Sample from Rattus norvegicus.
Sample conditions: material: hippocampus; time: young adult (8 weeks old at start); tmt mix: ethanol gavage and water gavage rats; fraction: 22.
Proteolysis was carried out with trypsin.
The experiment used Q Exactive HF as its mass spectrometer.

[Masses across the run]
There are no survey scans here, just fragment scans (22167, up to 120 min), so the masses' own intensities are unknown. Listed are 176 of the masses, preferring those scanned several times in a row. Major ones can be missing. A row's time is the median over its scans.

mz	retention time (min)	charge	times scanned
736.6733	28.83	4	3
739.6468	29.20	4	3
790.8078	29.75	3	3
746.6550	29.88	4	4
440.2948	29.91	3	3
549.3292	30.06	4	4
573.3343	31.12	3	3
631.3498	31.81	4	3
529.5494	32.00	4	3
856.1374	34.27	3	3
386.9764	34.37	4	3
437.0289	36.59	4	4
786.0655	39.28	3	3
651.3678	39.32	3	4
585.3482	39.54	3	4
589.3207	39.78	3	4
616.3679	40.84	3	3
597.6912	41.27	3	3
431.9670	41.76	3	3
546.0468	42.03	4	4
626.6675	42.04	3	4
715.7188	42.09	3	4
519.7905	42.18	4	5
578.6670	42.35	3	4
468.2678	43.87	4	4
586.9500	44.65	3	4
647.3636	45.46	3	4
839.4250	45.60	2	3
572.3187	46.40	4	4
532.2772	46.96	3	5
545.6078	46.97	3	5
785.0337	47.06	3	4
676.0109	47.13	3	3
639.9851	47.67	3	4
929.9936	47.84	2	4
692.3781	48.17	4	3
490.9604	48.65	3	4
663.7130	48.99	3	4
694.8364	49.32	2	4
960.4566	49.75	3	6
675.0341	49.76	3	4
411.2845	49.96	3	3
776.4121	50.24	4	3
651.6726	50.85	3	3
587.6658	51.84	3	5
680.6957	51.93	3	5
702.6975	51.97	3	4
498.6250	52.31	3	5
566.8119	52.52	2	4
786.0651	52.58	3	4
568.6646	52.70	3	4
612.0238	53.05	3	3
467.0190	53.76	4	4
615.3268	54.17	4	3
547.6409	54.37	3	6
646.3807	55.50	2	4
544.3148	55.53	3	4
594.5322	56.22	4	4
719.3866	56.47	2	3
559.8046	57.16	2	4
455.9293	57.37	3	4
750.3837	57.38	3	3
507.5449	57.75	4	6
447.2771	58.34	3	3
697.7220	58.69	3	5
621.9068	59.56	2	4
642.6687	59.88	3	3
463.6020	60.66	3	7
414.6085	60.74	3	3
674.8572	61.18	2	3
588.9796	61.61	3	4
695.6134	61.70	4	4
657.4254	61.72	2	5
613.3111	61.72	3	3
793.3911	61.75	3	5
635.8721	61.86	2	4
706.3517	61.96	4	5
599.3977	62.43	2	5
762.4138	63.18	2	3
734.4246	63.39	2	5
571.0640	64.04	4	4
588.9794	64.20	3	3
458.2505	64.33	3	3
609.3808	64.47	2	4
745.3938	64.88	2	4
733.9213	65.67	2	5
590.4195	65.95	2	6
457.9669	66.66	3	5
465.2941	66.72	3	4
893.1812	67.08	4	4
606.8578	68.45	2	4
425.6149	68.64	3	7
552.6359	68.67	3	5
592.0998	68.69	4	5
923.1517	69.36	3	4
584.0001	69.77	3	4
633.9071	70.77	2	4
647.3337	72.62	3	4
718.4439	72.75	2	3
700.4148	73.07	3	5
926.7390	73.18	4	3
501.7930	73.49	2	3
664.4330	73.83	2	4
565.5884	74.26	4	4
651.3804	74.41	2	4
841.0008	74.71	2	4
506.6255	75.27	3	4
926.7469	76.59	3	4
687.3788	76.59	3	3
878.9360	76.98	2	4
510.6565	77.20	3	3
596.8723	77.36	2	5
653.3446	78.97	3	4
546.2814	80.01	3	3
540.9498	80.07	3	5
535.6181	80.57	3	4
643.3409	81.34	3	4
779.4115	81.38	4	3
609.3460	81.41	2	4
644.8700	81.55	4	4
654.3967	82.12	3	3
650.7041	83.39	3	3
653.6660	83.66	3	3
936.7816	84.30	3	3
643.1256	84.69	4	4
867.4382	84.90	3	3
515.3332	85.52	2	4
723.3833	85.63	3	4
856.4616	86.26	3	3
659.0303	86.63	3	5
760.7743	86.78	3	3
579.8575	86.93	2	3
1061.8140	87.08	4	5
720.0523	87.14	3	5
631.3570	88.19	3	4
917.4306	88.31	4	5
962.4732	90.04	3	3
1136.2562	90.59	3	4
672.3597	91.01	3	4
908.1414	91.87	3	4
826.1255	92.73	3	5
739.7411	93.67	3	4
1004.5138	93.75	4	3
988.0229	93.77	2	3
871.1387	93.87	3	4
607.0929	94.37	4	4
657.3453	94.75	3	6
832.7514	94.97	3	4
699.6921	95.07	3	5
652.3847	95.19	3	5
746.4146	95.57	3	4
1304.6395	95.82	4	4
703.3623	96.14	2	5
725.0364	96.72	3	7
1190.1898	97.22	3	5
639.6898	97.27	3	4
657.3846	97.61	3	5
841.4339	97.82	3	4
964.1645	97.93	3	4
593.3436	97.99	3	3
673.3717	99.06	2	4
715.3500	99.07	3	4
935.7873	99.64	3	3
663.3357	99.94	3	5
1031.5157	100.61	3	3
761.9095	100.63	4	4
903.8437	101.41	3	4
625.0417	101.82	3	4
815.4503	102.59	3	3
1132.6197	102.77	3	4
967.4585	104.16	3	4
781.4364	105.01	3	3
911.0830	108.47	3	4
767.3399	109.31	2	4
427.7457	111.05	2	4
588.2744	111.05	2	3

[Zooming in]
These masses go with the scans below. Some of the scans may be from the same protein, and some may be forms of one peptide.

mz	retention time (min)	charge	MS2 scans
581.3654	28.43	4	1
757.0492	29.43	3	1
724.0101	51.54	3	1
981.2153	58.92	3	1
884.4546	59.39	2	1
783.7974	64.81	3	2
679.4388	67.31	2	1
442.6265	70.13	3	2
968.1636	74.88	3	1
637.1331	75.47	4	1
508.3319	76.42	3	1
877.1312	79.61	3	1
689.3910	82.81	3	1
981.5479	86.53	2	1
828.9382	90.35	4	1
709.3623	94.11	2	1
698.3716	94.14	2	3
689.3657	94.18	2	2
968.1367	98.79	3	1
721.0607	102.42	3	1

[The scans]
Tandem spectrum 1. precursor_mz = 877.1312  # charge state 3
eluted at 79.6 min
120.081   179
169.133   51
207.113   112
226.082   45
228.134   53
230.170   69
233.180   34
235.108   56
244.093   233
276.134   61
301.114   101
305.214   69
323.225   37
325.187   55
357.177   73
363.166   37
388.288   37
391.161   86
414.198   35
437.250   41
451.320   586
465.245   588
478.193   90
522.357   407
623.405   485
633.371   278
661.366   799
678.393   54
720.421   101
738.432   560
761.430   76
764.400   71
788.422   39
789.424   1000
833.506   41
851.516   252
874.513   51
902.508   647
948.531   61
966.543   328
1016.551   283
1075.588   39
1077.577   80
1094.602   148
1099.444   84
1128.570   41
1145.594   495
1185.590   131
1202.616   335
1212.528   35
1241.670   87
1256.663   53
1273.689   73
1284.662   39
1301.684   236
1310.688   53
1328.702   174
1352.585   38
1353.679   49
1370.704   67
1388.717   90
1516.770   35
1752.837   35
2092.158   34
Candidate: (+304.21)-C(+57.02)PVQLNEGVSFQDLDTAK(+304.21) (99%)
Labelled peaks:
immonium F	120.081
SF-CO internal	207.113
NE-H2O internal	226.082
VQ internal	228.134
SF internal	235.108
NE internal	244.093
FQ internal	276.134
NEG internal	301.114
intact tag	305.214
PVQ internal	325.187
LNE internal	357.177
SFQ internal	363.166
FQD internal	391.161
LNEG internal	414.198
a1	437.250
y1	451.320
b1	465.245
SFQD internal	478.193
y2	522.357
y3	623.405
a3	633.371
b3	661.366
y4-H2O	720.421
y4	738.432
a4	761.430
b4	789.424
y5-H2O	833.506
y5	851.516
a5	874.513
b5	902.508
y6-H2O	948.531
y6	966.543
b6	1016.551
y7-NH3	1077.577
y7	1094.602
b7-NH3	1128.570
b7	1145.594
b8-NH3	1185.590
b8	1202.616
y8	1241.670
a9	1273.689
b9-NH3	1284.662
b9	1301.684
y9-H2O	1310.688
y9	1328.702
b10-H2O	1370.704
b10	1388.717

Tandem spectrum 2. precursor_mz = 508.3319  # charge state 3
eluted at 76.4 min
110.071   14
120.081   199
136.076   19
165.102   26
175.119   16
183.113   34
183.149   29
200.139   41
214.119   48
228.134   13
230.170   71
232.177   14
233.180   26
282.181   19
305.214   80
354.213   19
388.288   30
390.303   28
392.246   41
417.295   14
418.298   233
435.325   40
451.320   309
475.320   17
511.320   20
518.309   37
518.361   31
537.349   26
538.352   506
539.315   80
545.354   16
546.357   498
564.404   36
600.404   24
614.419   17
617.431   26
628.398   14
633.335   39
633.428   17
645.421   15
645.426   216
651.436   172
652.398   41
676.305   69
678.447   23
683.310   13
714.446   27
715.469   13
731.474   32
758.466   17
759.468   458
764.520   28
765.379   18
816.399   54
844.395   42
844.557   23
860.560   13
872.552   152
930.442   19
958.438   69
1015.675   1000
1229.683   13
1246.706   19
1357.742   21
Candidate: (+304.21)-LQVNLLSK(+304.21) (99%)
Labelled peaks:
QV-CO internal	200.139
VN internal	214.119
QV internal	228.134
intact tag	305.214
a1	390.303
b1	418.298
y1	451.320
a2	518.361
y2	538.352
b2	546.357
a3	617.431
b3-NH3	628.398
y3-H2O	633.428
b3	645.426
y3	651.436
a4	731.474
b4	759.468
y4	764.520
a5	844.557
y5-H2O	860.560
b5	872.552

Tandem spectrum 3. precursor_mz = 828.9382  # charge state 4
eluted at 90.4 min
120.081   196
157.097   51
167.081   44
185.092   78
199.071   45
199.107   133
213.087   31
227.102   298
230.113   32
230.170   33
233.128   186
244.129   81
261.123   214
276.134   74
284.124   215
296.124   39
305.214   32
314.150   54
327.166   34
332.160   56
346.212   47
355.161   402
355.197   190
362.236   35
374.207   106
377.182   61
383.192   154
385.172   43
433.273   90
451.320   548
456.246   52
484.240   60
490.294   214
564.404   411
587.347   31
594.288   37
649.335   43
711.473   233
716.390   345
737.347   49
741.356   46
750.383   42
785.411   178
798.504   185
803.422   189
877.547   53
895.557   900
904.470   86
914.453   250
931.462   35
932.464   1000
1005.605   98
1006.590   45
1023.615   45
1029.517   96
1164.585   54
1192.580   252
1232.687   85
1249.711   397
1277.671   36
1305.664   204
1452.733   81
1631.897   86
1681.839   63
Candidate: (+304.21)-GAGPESEPYIFQTPEGVPEQPSFLK(+304.21) (99%)
Labelled peaks:
immonium F	120.081
GV internal	157.097
PS-H2O internal	167.081
PS internal	185.092
TP internal	199.107
PE internal	227.102
QT internal	230.113
PY-CO internal	233.128
PY internal	261.123
FQ internal	276.134
GPE internal	284.124
intact tag	305.214
PSF-H2O internal	314.150
QTP internal	327.166
PSF internal	332.160
PEQ internal	355.161
b1	362.236
PYI internal	374.207
FQT internal	377.182
PEGV internal	383.192
TPEG internal	385.172
b2	433.273
y1	451.320
b3	490.294
y2	564.404
b4	587.347
PYIFQ internal	649.335
y3	711.473
b5	716.390
PYIFQT internal	750.383
b6-H2O	785.411
y4	798.504
b6	803.422
y5-H2O	877.547
y5	895.557
a7	904.470
b7-H2O	914.453
b7	932.464
y6-H2O	1005.605
y6-NH3	1006.590
y6	1023.615
b8	1029.517
a9	1164.585
b9	1192.580
y8-NH3	1232.687
y8	1249.711
a10	1277.671
b10	1305.664
b11	1452.733
y12	1631.897
b13	1681.839

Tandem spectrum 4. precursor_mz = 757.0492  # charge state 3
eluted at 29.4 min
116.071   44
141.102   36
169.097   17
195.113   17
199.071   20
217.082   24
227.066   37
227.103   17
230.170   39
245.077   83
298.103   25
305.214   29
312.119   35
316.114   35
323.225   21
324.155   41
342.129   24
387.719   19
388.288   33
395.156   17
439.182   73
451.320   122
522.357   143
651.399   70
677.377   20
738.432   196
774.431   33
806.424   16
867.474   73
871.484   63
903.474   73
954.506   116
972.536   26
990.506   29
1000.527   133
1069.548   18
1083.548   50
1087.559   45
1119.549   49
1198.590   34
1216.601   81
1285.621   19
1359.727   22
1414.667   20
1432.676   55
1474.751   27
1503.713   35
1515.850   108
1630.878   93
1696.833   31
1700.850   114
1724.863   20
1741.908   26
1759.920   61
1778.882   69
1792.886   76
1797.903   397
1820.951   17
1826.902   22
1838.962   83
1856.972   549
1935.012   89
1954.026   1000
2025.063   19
Candidate: EDAPPEDK(+304.21)ESESEAK(+304.21) (99%)
Labelled peaks:
AP-CO internal	141.102
AP internal	169.097
PP internal	195.113
a2	217.082
b2-H2O	227.066
PE internal	227.103
b2	245.077
b3-H2O	298.103
intact tag	305.214
b3	316.114
PPE internal	324.155
PED internal	342.129
b4-H2O	395.156
PPED internal	439.182
y1	451.320
y2	522.357
y3	651.399
EDK(+304.21) internal	677.377
y4	738.432
PEDK(+304.21) internal	774.431
EDK(+304.21)E internal	806.424
y5	867.474
PPEDK(+304.21) internal	871.484
PEDK(+304.21)E internal	903.474
y6	954.506
PEDK(+304.21)ES internal	990.506
PPEDK(+304.21)E internal	1000.527
y7	1083.548
y8	1515.850
y9	1630.878
y10-H2O	1741.908
y10	1759.920
y11-H2O	1838.962
y11	1856.972
y12	1954.026
y13	2025.063

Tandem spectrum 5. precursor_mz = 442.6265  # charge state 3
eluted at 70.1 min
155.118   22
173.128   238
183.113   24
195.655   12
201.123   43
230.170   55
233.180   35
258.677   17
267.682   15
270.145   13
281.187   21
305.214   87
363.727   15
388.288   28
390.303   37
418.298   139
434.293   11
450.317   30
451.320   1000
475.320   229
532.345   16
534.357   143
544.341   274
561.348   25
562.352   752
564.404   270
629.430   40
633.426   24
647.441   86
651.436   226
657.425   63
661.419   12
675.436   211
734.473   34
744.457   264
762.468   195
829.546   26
Candidate: (+304.21)-LGSLSLK(+304.21) (90%); (+304.21)-LGSISLK(+304.21) (5%)
Labelled peaks under the best match:
SL-CO internal	173.128
SL-H2O internal	183.113
SL internal	201.123
intact tag	305.214
a1	390.303
b1	418.298
y1-NH3	434.293
y1	451.320
b2	475.320
a3	534.357
b3-H2O	544.341
b3	562.352
y2	564.404
y3-H2O	633.426
a4	647.441
y3	651.436
b4-H2O	657.425
b4	675.436
a5	734.473
b5-H2O	744.457
b5	762.468

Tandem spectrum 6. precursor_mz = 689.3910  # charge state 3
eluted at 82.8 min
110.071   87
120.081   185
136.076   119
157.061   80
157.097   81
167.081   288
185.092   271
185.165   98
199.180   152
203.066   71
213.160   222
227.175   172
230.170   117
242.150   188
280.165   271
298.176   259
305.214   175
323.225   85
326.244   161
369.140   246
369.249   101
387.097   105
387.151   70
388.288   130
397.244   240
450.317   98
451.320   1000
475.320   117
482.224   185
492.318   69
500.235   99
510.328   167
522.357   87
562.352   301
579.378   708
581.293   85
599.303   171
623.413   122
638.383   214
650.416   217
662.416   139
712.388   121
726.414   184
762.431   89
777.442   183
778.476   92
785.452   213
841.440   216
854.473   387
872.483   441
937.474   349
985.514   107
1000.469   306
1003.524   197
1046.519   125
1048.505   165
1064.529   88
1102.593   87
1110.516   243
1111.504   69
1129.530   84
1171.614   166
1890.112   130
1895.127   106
Candidate: (+304.21)-GIYFSMVSVQAGAK(+304.21) (99%)
Labelled peaks:
immonium F	120.081
immonium Y	136.076
intact tag	305.214
y1	451.320
b2	475.320
y2	522.357
y3-NH3	562.352
y3	579.378
b3	638.383
y4	650.416
y5	778.476
b4	785.452
b5-H2O	854.473
b5	872.483
b6-H2O	985.514
b6	1003.524
b7	1102.593
b8-H2O	1171.614

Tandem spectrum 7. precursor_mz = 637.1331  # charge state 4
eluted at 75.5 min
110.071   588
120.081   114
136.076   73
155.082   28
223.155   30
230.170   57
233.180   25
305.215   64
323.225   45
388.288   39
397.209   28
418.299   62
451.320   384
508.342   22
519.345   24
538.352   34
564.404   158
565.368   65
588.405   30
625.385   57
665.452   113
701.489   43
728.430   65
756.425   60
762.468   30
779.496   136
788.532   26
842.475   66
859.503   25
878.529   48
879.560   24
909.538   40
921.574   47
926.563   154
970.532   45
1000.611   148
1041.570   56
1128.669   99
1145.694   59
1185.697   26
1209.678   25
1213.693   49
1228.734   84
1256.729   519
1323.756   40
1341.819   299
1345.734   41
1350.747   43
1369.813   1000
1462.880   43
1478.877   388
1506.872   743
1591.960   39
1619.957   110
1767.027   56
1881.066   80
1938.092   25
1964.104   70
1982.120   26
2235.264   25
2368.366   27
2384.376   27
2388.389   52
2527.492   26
Candidate: (+304.21)-LTLRPDQQLHIFNTLK(+304.21) (99%)
Labelled peaks:
immonium H	110.071
immonium F	120.081
intact tag	305.215
b1	418.299
y1	451.320
b2	519.345
y2	564.404
y3	665.452
y4-NH3	762.468
y4	779.496
b4	788.532
y5-NH3	909.538
y5	926.563
b6	1000.611
b7	1128.669
a8	1228.734
b8	1256.729
a9	1341.819
b9	1369.813
a10	1478.877
b10	1506.872
a11	1591.960
b11	1619.957
b12	1767.027
b13	1881.066
b14-H2O	1964.104
b14	1982.120

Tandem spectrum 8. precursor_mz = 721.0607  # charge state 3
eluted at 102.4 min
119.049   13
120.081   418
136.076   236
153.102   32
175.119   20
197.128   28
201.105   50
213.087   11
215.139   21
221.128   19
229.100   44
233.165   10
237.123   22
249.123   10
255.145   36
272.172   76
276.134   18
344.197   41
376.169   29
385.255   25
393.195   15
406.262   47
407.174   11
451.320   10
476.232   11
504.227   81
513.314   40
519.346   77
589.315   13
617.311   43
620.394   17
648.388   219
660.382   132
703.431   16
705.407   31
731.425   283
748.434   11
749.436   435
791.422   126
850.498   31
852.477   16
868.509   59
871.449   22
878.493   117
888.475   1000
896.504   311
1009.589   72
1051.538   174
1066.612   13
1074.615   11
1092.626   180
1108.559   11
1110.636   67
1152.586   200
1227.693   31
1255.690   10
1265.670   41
Candidate: (+304.21)-TLETFLTYPMFQIPR (99%)
Labelled peaks:
immonium F	120.081
immonium Y	136.076
y1	175.119
LT-H2O internal	197.128
PM-CO internal	201.105
LT internal	215.139
TF-CO internal	221.128
PM internal	229.100
TF internal	249.123
y2-NH3	255.145
y2	272.172
FQ internal	276.134
PMF internal	376.169
y3	385.255
b1	406.262
MFQ internal	407.174
PMFQ internal	504.227
y4	513.314
b2	519.346
PMFQI internal	617.311
a3	620.394
b3	648.388
y5	660.382
b4-H2O	731.425
b4	749.436
y6	791.422
a5	868.509
y7-NH3	871.449
b5-H2O	878.493
y7	888.475
b5	896.504
b6	1009.589
y8	1051.538
b7-H2O	1092.626
b7	1110.636
y9	1152.586
b8-H2O	1255.690
y10	1265.670

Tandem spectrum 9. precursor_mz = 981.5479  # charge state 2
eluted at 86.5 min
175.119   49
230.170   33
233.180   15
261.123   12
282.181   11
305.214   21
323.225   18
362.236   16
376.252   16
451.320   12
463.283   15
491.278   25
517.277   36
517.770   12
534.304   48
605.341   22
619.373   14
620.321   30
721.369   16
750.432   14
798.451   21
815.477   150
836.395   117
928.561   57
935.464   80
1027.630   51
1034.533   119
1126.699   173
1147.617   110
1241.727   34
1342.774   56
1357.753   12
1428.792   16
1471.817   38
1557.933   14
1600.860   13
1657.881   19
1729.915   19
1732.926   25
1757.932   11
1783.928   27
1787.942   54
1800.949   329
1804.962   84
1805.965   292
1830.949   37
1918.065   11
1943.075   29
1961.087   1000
Candidate: (+304.21)-GEETDVVLPLAPYVR (99%)
Labelled peaks:
y1	175.119
PLA internal	282.181
intact tag	305.214
b1	362.236
a2	463.283
b2	491.278
y4-NH3	517.277
y4	534.304
y5	605.341
b3	620.321
b4	721.369
y7-NH3	798.451
y7	815.477
b5	836.395
y8	928.561
b6	935.464
y9	1027.630
b7	1034.533
y10	1126.699
b8	1147.617
y11	1241.727
y12	1342.774
b10	1357.753
b11	1428.792
y13	1471.817
y14	1600.860

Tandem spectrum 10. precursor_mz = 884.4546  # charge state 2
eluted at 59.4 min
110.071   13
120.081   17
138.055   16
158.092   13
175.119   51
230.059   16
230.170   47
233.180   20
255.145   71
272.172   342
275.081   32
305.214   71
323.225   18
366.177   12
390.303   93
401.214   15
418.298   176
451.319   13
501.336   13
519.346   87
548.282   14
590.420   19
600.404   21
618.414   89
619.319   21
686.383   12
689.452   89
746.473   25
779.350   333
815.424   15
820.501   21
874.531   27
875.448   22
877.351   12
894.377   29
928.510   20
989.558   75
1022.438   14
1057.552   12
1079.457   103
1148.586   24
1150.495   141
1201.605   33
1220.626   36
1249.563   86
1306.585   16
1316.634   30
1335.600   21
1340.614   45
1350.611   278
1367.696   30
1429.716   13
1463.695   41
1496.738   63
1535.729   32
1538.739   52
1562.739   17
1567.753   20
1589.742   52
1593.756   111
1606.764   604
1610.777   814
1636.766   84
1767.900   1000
Candidate: (+304.21)-ITVAGQDC(+57.02)AFEPR (99%)
Labelled peaks:
immonium F	120.081
y1-NH3	158.092
y1	175.119
y2-NH3	255.145
y2	272.172
intact tag	305.214
a1	390.303
y3	401.214
b1	418.298
b2-H2O	501.336
b2	519.346
y4	548.282
a3	590.420
b3-H2O	600.404
b3	618.414
y5	619.319
b4	689.452
b5	746.473
y6	779.350
b6	874.531
precursor-H2O^2	875.448
y7-NH3	877.351
y7	894.377
b7	989.558
y8	1022.438
y9	1079.457
y10	1150.495
b9	1220.626
y11	1249.563
y12	1350.611
b10	1367.696
b11	1496.738
precursor	1767.900

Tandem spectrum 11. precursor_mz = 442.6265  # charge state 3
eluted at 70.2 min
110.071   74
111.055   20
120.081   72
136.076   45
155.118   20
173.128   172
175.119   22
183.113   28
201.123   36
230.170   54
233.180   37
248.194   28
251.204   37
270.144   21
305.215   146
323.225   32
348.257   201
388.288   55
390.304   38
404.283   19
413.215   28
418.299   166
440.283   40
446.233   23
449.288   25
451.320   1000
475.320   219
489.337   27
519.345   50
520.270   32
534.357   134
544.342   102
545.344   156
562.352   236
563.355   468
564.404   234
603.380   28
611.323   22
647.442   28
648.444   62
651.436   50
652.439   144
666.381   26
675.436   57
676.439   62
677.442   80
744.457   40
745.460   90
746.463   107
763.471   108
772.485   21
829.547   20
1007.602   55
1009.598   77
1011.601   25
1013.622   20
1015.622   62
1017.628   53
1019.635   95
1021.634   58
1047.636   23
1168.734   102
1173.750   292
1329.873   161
The same precursor as scan 5 and at about the same time. The peaks in common include that scan's b1, b2, b3, b4, y1, y2 and y3.
Candidate: (+304.21)-LGSLSLK(+304.21) (90%); (+304.21)-LGSISLK(+304.21) (5%)
Labelled peaks under the best match:
intact tag	305.215
a1	390.304
b1	418.299
y1	451.320
b2	475.320
a3	534.357
b3-H2O	544.342
b3	562.352
y2	564.404
a4	647.442
y3	651.436
b4	675.436
b5-H2O	744.457

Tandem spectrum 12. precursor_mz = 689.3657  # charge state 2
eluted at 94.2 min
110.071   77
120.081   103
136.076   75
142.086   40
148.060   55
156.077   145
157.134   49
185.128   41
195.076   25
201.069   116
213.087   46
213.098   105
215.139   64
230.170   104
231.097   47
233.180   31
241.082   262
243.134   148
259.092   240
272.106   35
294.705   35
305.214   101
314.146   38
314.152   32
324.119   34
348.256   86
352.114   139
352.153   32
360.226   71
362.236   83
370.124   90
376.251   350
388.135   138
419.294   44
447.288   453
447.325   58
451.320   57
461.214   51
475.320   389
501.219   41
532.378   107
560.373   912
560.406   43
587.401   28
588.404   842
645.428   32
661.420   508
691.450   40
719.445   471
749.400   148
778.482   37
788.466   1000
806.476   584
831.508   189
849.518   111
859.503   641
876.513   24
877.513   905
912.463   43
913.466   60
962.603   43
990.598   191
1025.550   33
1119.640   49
Candidate: (+304.21)-GILMSALEE(-18.01)E (85%); (+304.21)-GILMSALEEE(-18.01) (5%)
Labelled peaks under the best match:
y1	148.060
AL-CO internal	157.134
AL internal	185.128
LE-CO internal	215.139
y2-H2O	241.082
LE internal	243.134
y2	259.092
intact tag	305.214
b1	362.236
y3-H2O	370.124
y3	388.135
a2	447.325
b2	475.320
y4	501.219
a3	560.406
b3	588.404
a4	691.450
b4	719.445
a5	778.482
b5-H2O	788.466
b5	806.476
a6	849.518
b6-H2O	859.503
b6	877.513
a7	962.603
b7	990.598
b8	1119.640

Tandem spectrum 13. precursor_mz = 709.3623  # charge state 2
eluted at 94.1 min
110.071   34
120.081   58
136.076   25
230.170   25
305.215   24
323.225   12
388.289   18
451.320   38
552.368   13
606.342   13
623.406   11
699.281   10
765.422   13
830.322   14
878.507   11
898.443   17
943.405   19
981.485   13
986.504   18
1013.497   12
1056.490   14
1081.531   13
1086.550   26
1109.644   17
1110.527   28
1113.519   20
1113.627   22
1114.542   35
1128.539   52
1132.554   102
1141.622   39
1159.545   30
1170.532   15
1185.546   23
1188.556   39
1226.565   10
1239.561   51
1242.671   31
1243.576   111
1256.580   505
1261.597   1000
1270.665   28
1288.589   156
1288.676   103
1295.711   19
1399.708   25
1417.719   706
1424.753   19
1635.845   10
Candidate: (+304.21)-GILMSALEEE with a sodium ion in place of a proton (+21.982 Da) (unlocalised) (40%)
Labelled peaks:
intact tag	305.215
y6	699.281
y7	830.322
y8	943.405
y9	1056.490
a8	1113.627
b8	1141.622
a9	1242.671
b9	1270.665
precursor	1417.719

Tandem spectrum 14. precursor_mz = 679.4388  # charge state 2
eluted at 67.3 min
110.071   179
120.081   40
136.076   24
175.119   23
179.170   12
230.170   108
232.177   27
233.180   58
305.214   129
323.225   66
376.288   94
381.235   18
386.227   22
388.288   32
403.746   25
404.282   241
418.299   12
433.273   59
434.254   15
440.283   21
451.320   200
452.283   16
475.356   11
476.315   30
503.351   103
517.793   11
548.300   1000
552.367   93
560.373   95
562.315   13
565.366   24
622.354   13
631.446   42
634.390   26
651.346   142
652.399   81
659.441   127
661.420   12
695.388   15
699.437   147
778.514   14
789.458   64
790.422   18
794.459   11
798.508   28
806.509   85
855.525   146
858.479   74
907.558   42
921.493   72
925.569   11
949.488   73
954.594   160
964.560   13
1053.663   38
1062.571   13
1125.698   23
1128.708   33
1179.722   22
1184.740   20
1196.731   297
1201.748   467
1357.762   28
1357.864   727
Candidate: (+304.21)-VVGVFTK(+304.21) (99%)
Labelled peaks:
immonium F	120.081
intact tag	305.214
a1	376.288
b1	404.282
y1	451.320
a2	475.356
b2	503.351
y2	552.367
b3	560.373
a4	631.446
b4	659.441
y3	699.437
a5	778.514
y4	798.508
b5	806.509
y5	855.525
b6	907.558
y6	954.594
precursor	1357.864

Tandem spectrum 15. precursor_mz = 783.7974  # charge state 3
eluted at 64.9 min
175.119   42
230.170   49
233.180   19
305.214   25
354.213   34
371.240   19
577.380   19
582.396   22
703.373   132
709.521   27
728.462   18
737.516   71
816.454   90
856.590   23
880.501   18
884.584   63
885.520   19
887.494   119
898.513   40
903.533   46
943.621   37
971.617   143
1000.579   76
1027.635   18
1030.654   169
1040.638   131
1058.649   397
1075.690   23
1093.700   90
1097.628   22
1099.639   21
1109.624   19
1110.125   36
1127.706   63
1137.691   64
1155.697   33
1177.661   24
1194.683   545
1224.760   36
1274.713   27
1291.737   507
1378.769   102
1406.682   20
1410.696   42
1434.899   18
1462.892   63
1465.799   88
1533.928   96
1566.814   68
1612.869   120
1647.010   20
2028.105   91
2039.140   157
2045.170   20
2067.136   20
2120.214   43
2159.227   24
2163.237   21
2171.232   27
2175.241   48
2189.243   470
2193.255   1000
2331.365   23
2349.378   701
Candidate: (+304.21)-K(+304.21)FSSPPPLAIGTSSPVR (99%)
Labelled peaks:
y1	175.119
intact tag	305.214
y3-NH3	354.213
y3	371.240
y7	703.373
a1	709.521
b1	737.516
y8	816.454
a2	856.590
b2	884.584
y9	887.494
a3	943.621
b3	971.617
y10	1000.579
a4	1030.654
b4-H2O	1040.638
b4	1058.649
y11	1097.628
a5	1127.706
b5-H2O	1137.691
b5	1155.697
y12-NH3	1177.661
y12	1194.683
y13-NH3	1274.713
y13	1291.737
y14	1378.769
a8	1434.899
b8	1462.892
y15	1465.799
b9	1533.928
y16	1612.869
b10	1647.010
precursor	2349.378

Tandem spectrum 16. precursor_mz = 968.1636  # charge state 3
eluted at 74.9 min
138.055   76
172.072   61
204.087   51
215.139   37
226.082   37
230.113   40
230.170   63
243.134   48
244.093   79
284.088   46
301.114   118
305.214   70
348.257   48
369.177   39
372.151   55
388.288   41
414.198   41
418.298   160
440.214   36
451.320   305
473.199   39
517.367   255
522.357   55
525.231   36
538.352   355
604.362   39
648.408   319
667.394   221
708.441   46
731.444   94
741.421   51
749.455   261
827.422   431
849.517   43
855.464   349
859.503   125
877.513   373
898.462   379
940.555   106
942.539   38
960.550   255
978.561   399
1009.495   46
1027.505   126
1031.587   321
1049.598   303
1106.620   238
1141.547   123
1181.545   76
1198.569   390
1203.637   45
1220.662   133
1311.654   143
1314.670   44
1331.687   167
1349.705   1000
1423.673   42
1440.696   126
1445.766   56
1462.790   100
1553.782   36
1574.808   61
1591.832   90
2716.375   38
Candidate: (+304.21)-LVMTQTAGNEIELGNEAC(+57.02)ESK(+304.21) (99%)
Labelled peaks:
GN internal	172.072
EI-CO internal	215.139
NE-H2O internal	226.082
TQ internal	230.113
EI internal	243.134
NE internal	244.093
GNE internal	301.114
intact tag	305.214
AGNE internal	372.151
GNEI internal	414.198
b1	418.298
y1	451.320
b2	517.367
y2	538.352
b3	648.408
y3	667.394
b4-H2O	731.444
b4	749.455
y4	827.422
a5	849.517
b5-H2O	859.503
b5	877.513
y5	898.462
b6-H2O	960.550
b6	978.561
y6-H2O	1009.495
y6	1027.505
b7-H2O	1031.587
b7	1049.598
b8	1106.620
y7	1141.547
y8-NH3	1181.545
y8	1198.569
b9-NH3	1203.637
b9	1220.662
y9	1311.654
b10-H2O	1331.687
b10	1349.705
y10-NH3	1423.673
y10	1440.696
b11-NH3	1445.766
b11	1462.790
y11	1553.782
b12-NH3	1574.808
b12	1591.832

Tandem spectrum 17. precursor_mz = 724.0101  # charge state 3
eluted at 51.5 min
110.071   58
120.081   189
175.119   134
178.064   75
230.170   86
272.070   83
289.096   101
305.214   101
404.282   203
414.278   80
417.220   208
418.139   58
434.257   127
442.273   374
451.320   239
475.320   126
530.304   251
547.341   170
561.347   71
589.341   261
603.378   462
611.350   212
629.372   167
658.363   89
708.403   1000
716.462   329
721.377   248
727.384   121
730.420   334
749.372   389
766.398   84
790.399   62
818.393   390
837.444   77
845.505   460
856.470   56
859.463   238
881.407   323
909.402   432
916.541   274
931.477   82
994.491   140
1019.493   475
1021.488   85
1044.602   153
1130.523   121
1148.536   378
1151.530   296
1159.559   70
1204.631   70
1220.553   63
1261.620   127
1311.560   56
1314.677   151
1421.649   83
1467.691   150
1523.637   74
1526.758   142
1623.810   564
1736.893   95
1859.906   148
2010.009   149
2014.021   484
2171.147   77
Candidate: (+304.21)-HFC(+57.02)C(+57.02)LEC(+57.02)ETVLGGQR (99%)
Labelled peaks:
immonium H	110.071
immonium F	120.081
y1	175.119
intact tag	305.214
a1	414.278
y4	417.220
b1	442.273
y5	530.304
a2	561.347
b2	589.341
y6	629.372
a3	721.377
y7	730.420
b3	749.372
y8	859.463
a4	881.407
b4	909.402
y9	1019.493
y10-H2O	1130.523
y10	1148.536
b6	1151.530
y11	1261.620
b7	1311.560
y12	1421.649
b9-H2O	1523.637
Likely also present: (+304.21)-VAQLEAQC(+57.02)QEPC(+57.02)K(+304.21), 3+, precursor 723.72. Ions: y1 451.320, b2 475.320, b3 603.378, y2 611.350, y3 708.403, b4 716.462, y4 837.444, b5 845.505, b6 916.541, b7 1044.602, b8 1204.631

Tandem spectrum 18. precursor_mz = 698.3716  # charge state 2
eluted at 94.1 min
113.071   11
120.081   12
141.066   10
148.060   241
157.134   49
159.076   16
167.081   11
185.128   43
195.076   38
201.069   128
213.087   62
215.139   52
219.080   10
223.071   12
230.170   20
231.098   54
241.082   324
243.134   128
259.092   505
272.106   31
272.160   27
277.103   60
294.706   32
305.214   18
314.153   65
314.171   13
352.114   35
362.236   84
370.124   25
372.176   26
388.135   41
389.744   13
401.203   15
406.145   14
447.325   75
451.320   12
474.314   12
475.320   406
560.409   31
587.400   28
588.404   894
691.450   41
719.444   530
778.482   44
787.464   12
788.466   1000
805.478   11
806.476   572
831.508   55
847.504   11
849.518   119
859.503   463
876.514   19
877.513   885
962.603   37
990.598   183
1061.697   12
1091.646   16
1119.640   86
Against scan 12, the neutral mass is about 18.01 Da heavier. Recurring here: that scan's b2, b3, b4, b5, b6, b7, b8 and y1. Shifted by that mass: scan 12's y2 to 277.103, y3 to 406.145.
Candidate: (+304.21)-GILMSALEEE (99%)
Labelled peaks:
SA-H2O internal	141.066
y1	148.060
AL-CO internal	157.134
SA internal	159.076
AL internal	185.128
MS-H2O internal	201.069
LE-CO internal	215.139
MS internal	219.080
LE internal	243.134
y2-H2O	259.092
SAL internal	272.160
y2	277.103
intact tag	305.214
ALE internal	314.171
b1	362.236
LEE internal	372.176
y3-H2O	388.135
SALE internal	401.203
y3	406.145
a2	447.325
b2	475.320
a3	560.409
b3	588.404
a4	691.450
b4	719.444
a5	778.482
b5-H2O	788.466
b5	806.476
a6	849.518
b6-H2O	859.503
b6	877.513
a7	962.603
b7	990.598
a8	1091.646
b8	1119.640

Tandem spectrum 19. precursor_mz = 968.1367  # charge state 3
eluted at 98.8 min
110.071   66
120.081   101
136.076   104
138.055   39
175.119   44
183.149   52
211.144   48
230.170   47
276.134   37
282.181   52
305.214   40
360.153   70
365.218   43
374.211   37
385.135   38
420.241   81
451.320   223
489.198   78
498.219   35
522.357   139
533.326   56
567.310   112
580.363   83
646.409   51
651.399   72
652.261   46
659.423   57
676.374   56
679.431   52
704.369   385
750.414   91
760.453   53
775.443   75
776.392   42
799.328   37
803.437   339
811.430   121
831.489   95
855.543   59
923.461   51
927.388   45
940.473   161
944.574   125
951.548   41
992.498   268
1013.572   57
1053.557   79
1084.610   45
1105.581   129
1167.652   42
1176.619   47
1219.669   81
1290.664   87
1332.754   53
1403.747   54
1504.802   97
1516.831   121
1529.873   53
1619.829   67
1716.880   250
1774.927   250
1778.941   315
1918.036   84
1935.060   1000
Candidate: QSYVQVAFPFDEYFQIEC(+57.02)EAK(+304.21) (90%)
Labelled peaks:
immonium F	120.081
immonium Y	136.076
intact tag	305.214
y1	451.320
y2	522.357
y3	651.399
b7	776.392
y4	811.430
b8	923.461
y5	940.473
y6	1053.557

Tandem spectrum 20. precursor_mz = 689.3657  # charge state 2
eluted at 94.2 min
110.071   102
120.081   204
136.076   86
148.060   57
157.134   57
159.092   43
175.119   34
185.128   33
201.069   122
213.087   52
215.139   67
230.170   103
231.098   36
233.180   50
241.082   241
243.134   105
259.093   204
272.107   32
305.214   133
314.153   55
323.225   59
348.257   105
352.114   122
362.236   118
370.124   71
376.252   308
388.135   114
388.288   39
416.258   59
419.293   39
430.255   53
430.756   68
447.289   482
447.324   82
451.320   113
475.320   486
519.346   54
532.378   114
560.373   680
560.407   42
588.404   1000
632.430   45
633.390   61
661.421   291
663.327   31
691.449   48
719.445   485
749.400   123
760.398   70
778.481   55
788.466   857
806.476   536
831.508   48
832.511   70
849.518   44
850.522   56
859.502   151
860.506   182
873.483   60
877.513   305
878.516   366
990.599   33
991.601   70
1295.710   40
Same precursor as scan 12 and at about the same time. Shared peaks include that scan's b3, b4, b5, b6, b7, y1, y2 and y3.
Candidate: (+304.21)-GILMSALEE(-18.01)E (85%); (+304.21)-GILMSALEEE(-18.01) (5%)
Labelled peaks under the best match:
y1	148.060
AL-CO internal	157.134
AL internal	185.128
LE-CO internal	215.139
y2-H2O	241.082
LE internal	243.134
y2	259.093
intact tag	305.214
b1	362.236
y3-H2O	370.124
y3	388.135
a2	447.324
b2	475.320
a3	560.407
b3	588.404
a4	691.449
b4	719.445
a5	778.481
b5-H2O	788.466
b5	806.476
a6	849.518
b6-H2O	859.502
b6	877.513
b7	990.599

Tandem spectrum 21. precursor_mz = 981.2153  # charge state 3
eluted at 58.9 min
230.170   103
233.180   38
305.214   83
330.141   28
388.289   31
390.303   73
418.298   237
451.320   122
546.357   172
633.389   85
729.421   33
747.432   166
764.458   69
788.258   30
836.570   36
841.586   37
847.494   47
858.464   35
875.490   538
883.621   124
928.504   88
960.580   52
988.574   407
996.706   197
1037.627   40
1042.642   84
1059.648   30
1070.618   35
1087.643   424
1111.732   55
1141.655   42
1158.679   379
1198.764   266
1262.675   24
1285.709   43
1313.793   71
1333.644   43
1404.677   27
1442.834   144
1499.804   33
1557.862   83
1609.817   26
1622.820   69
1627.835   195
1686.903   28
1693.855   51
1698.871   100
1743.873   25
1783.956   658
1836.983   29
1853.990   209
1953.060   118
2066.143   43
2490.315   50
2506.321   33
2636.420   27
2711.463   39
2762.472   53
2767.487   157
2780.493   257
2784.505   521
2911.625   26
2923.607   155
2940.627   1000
Candidate: (+304.21)-IQSNQLVAPEDEDSDIK(+304.21)K(+304.21) (99%)
Labelled peaks:
intact tag	305.214
QSN internal	330.141
a1	390.303
b1	418.298
y1	451.320
b2	546.357
b3	633.389
b4-H2O	729.421
b4	747.432
a5	847.494
b5-NH3	858.464
b5	875.490
y2	883.621
a6	960.580
b6	988.574
y3	996.706
a7	1059.648
b7-NH3	1070.618
b7	1087.643
y4	1111.732
b8-NH3	1141.655
b8	1158.679
y5	1198.764
y17^2	1262.675
y6	1313.793
y7	1442.834
b11	1499.804
y8	1557.862
y9	1686.903
b13	1743.873
y10	1783.956
y11-H2O	1836.983
y17-H2O	2506.321

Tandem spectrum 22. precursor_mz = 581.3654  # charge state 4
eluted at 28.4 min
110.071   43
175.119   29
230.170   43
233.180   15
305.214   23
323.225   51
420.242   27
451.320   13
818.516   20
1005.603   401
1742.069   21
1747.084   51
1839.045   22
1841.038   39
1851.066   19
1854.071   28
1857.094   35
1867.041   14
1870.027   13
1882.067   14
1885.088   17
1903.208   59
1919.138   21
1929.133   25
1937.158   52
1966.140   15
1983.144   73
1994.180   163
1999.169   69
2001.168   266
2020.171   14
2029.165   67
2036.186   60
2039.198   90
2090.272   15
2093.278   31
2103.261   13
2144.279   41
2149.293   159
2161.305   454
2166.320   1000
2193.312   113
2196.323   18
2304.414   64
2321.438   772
Candidate: (+304.21)-DK(+304.21)YGK(+304.21)PNK(+304.21)R (90%)
Labelled peaks:
y1	175.119
intact tag	305.214
b1	420.242
y4	818.516
y8	1903.208

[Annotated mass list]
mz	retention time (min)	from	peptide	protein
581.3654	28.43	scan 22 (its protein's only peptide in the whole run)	(+304.21)-DK(+304.21)YGK(+304.21)PNK(+304.21)R	Hdgfl2 (rests on one peptide)
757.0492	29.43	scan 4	EDAPPEDK(+304.21)ESESEAK(+304.21)	Cds2
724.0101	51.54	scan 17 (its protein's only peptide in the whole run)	(+304.21)-HFC(+57.02)C(+57.02)LEC(+57.02)ETVLGGQR	Prickle1 (rests on one peptide)
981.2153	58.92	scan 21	(+304.21)-IQSNQLVAPEDEDSDIK(+304.21)K(+304.21)	Rasgrf1
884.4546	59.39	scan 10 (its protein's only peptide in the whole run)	(+304.21)-ITVAGQDC(+57.02)AFEPR	Plxnb2 (rests on one peptide)
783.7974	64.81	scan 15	(+304.21)-K(+304.21)FSSPPPLAIGTSSPVR	Rasgrf1
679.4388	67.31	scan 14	(+304.21)-VVGVFTK(+304.21)	Abcb1a
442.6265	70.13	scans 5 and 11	(+304.21)-LGSLSLK(+304.21)	Rasgrf1 (or a close relative)
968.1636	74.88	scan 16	(+304.21)-LVMTQTAGNEIELGNEAC(+57.02)ESK(+304.21)	Abcb1a
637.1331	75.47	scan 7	(+304.21)-LTLRPDQQLHIFNTLK(+304.21)	Cds2
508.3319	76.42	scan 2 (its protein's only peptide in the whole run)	(+304.21)-LQVNLLSK(+304.21)	Kndc1 (rests on one peptide)
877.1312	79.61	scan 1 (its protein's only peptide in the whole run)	(+304.21)-C(+57.02)PVQLNEGVSFQDLDTAK(+304.21)	Rimoc1 (rests on one peptide)
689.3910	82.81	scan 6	(+304.21)-GIYFSMVSVQAGAK(+304.21)	Abcb1a
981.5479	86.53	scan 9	(+304.21)-GEETDVVLPLAPYVR	Chl1
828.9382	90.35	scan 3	(+304.21)-GAGPESEPYIFQTPEGVPEQPSFLK(+304.21)	Chl1
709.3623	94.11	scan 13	(+304.21)-GILMSALEEE with a sodium ion in place of a proton (+21.982 Da) (unlocalised) (only a guess)	Cds2, if the peptide is right
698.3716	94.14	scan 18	(+304.21)-GILMSALEEE	Cds2
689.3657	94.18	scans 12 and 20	(+304.21)-GILMSALEE(-18.01)E (site uncertain)	Cds2
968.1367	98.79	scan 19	QSYVQVAFPFDEYFQIEC(+57.02)EAK(+304.21)	Chl1
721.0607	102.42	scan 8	(+304.21)-TLETFLTYPMFQIPR	Rasgrf1

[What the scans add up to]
- Scans 3, 9 and 19: 3 peptides of Neural cell adhesion molecule L1-like protein (Chl1, M0RC17). These scans cover residues 39-59, 682-696 and 914-938 of its 1224 residues.
- Scans 4, 7, 12, 18 and 20: 3 peptides of Phosphatidate cytidylyltransferase 2 (Cds2, Q91XU8). These scans cover residues 11-25, 412-427 and 434-443 of its 443 residues. Scan 13 may belong here too.
- Scans 5, 8, 11, 15 and 21: 4 peptides of Ras-specific guanine nucleotide-releasing factor 1 (Rasgrf1, P28818). These scans cover residues 188-205, 373-387, 479-485 and 718-734 of its 1244 residues. 1 of the peptides could also come from a close relative.
- Scans 6, 14 and 16: 3 peptides of P-type phospholipid transporter (Abcb1a, A0A9K3Y745). These scans cover residues 617-637, 727-733 and 1257-1270 of its 1272 residues.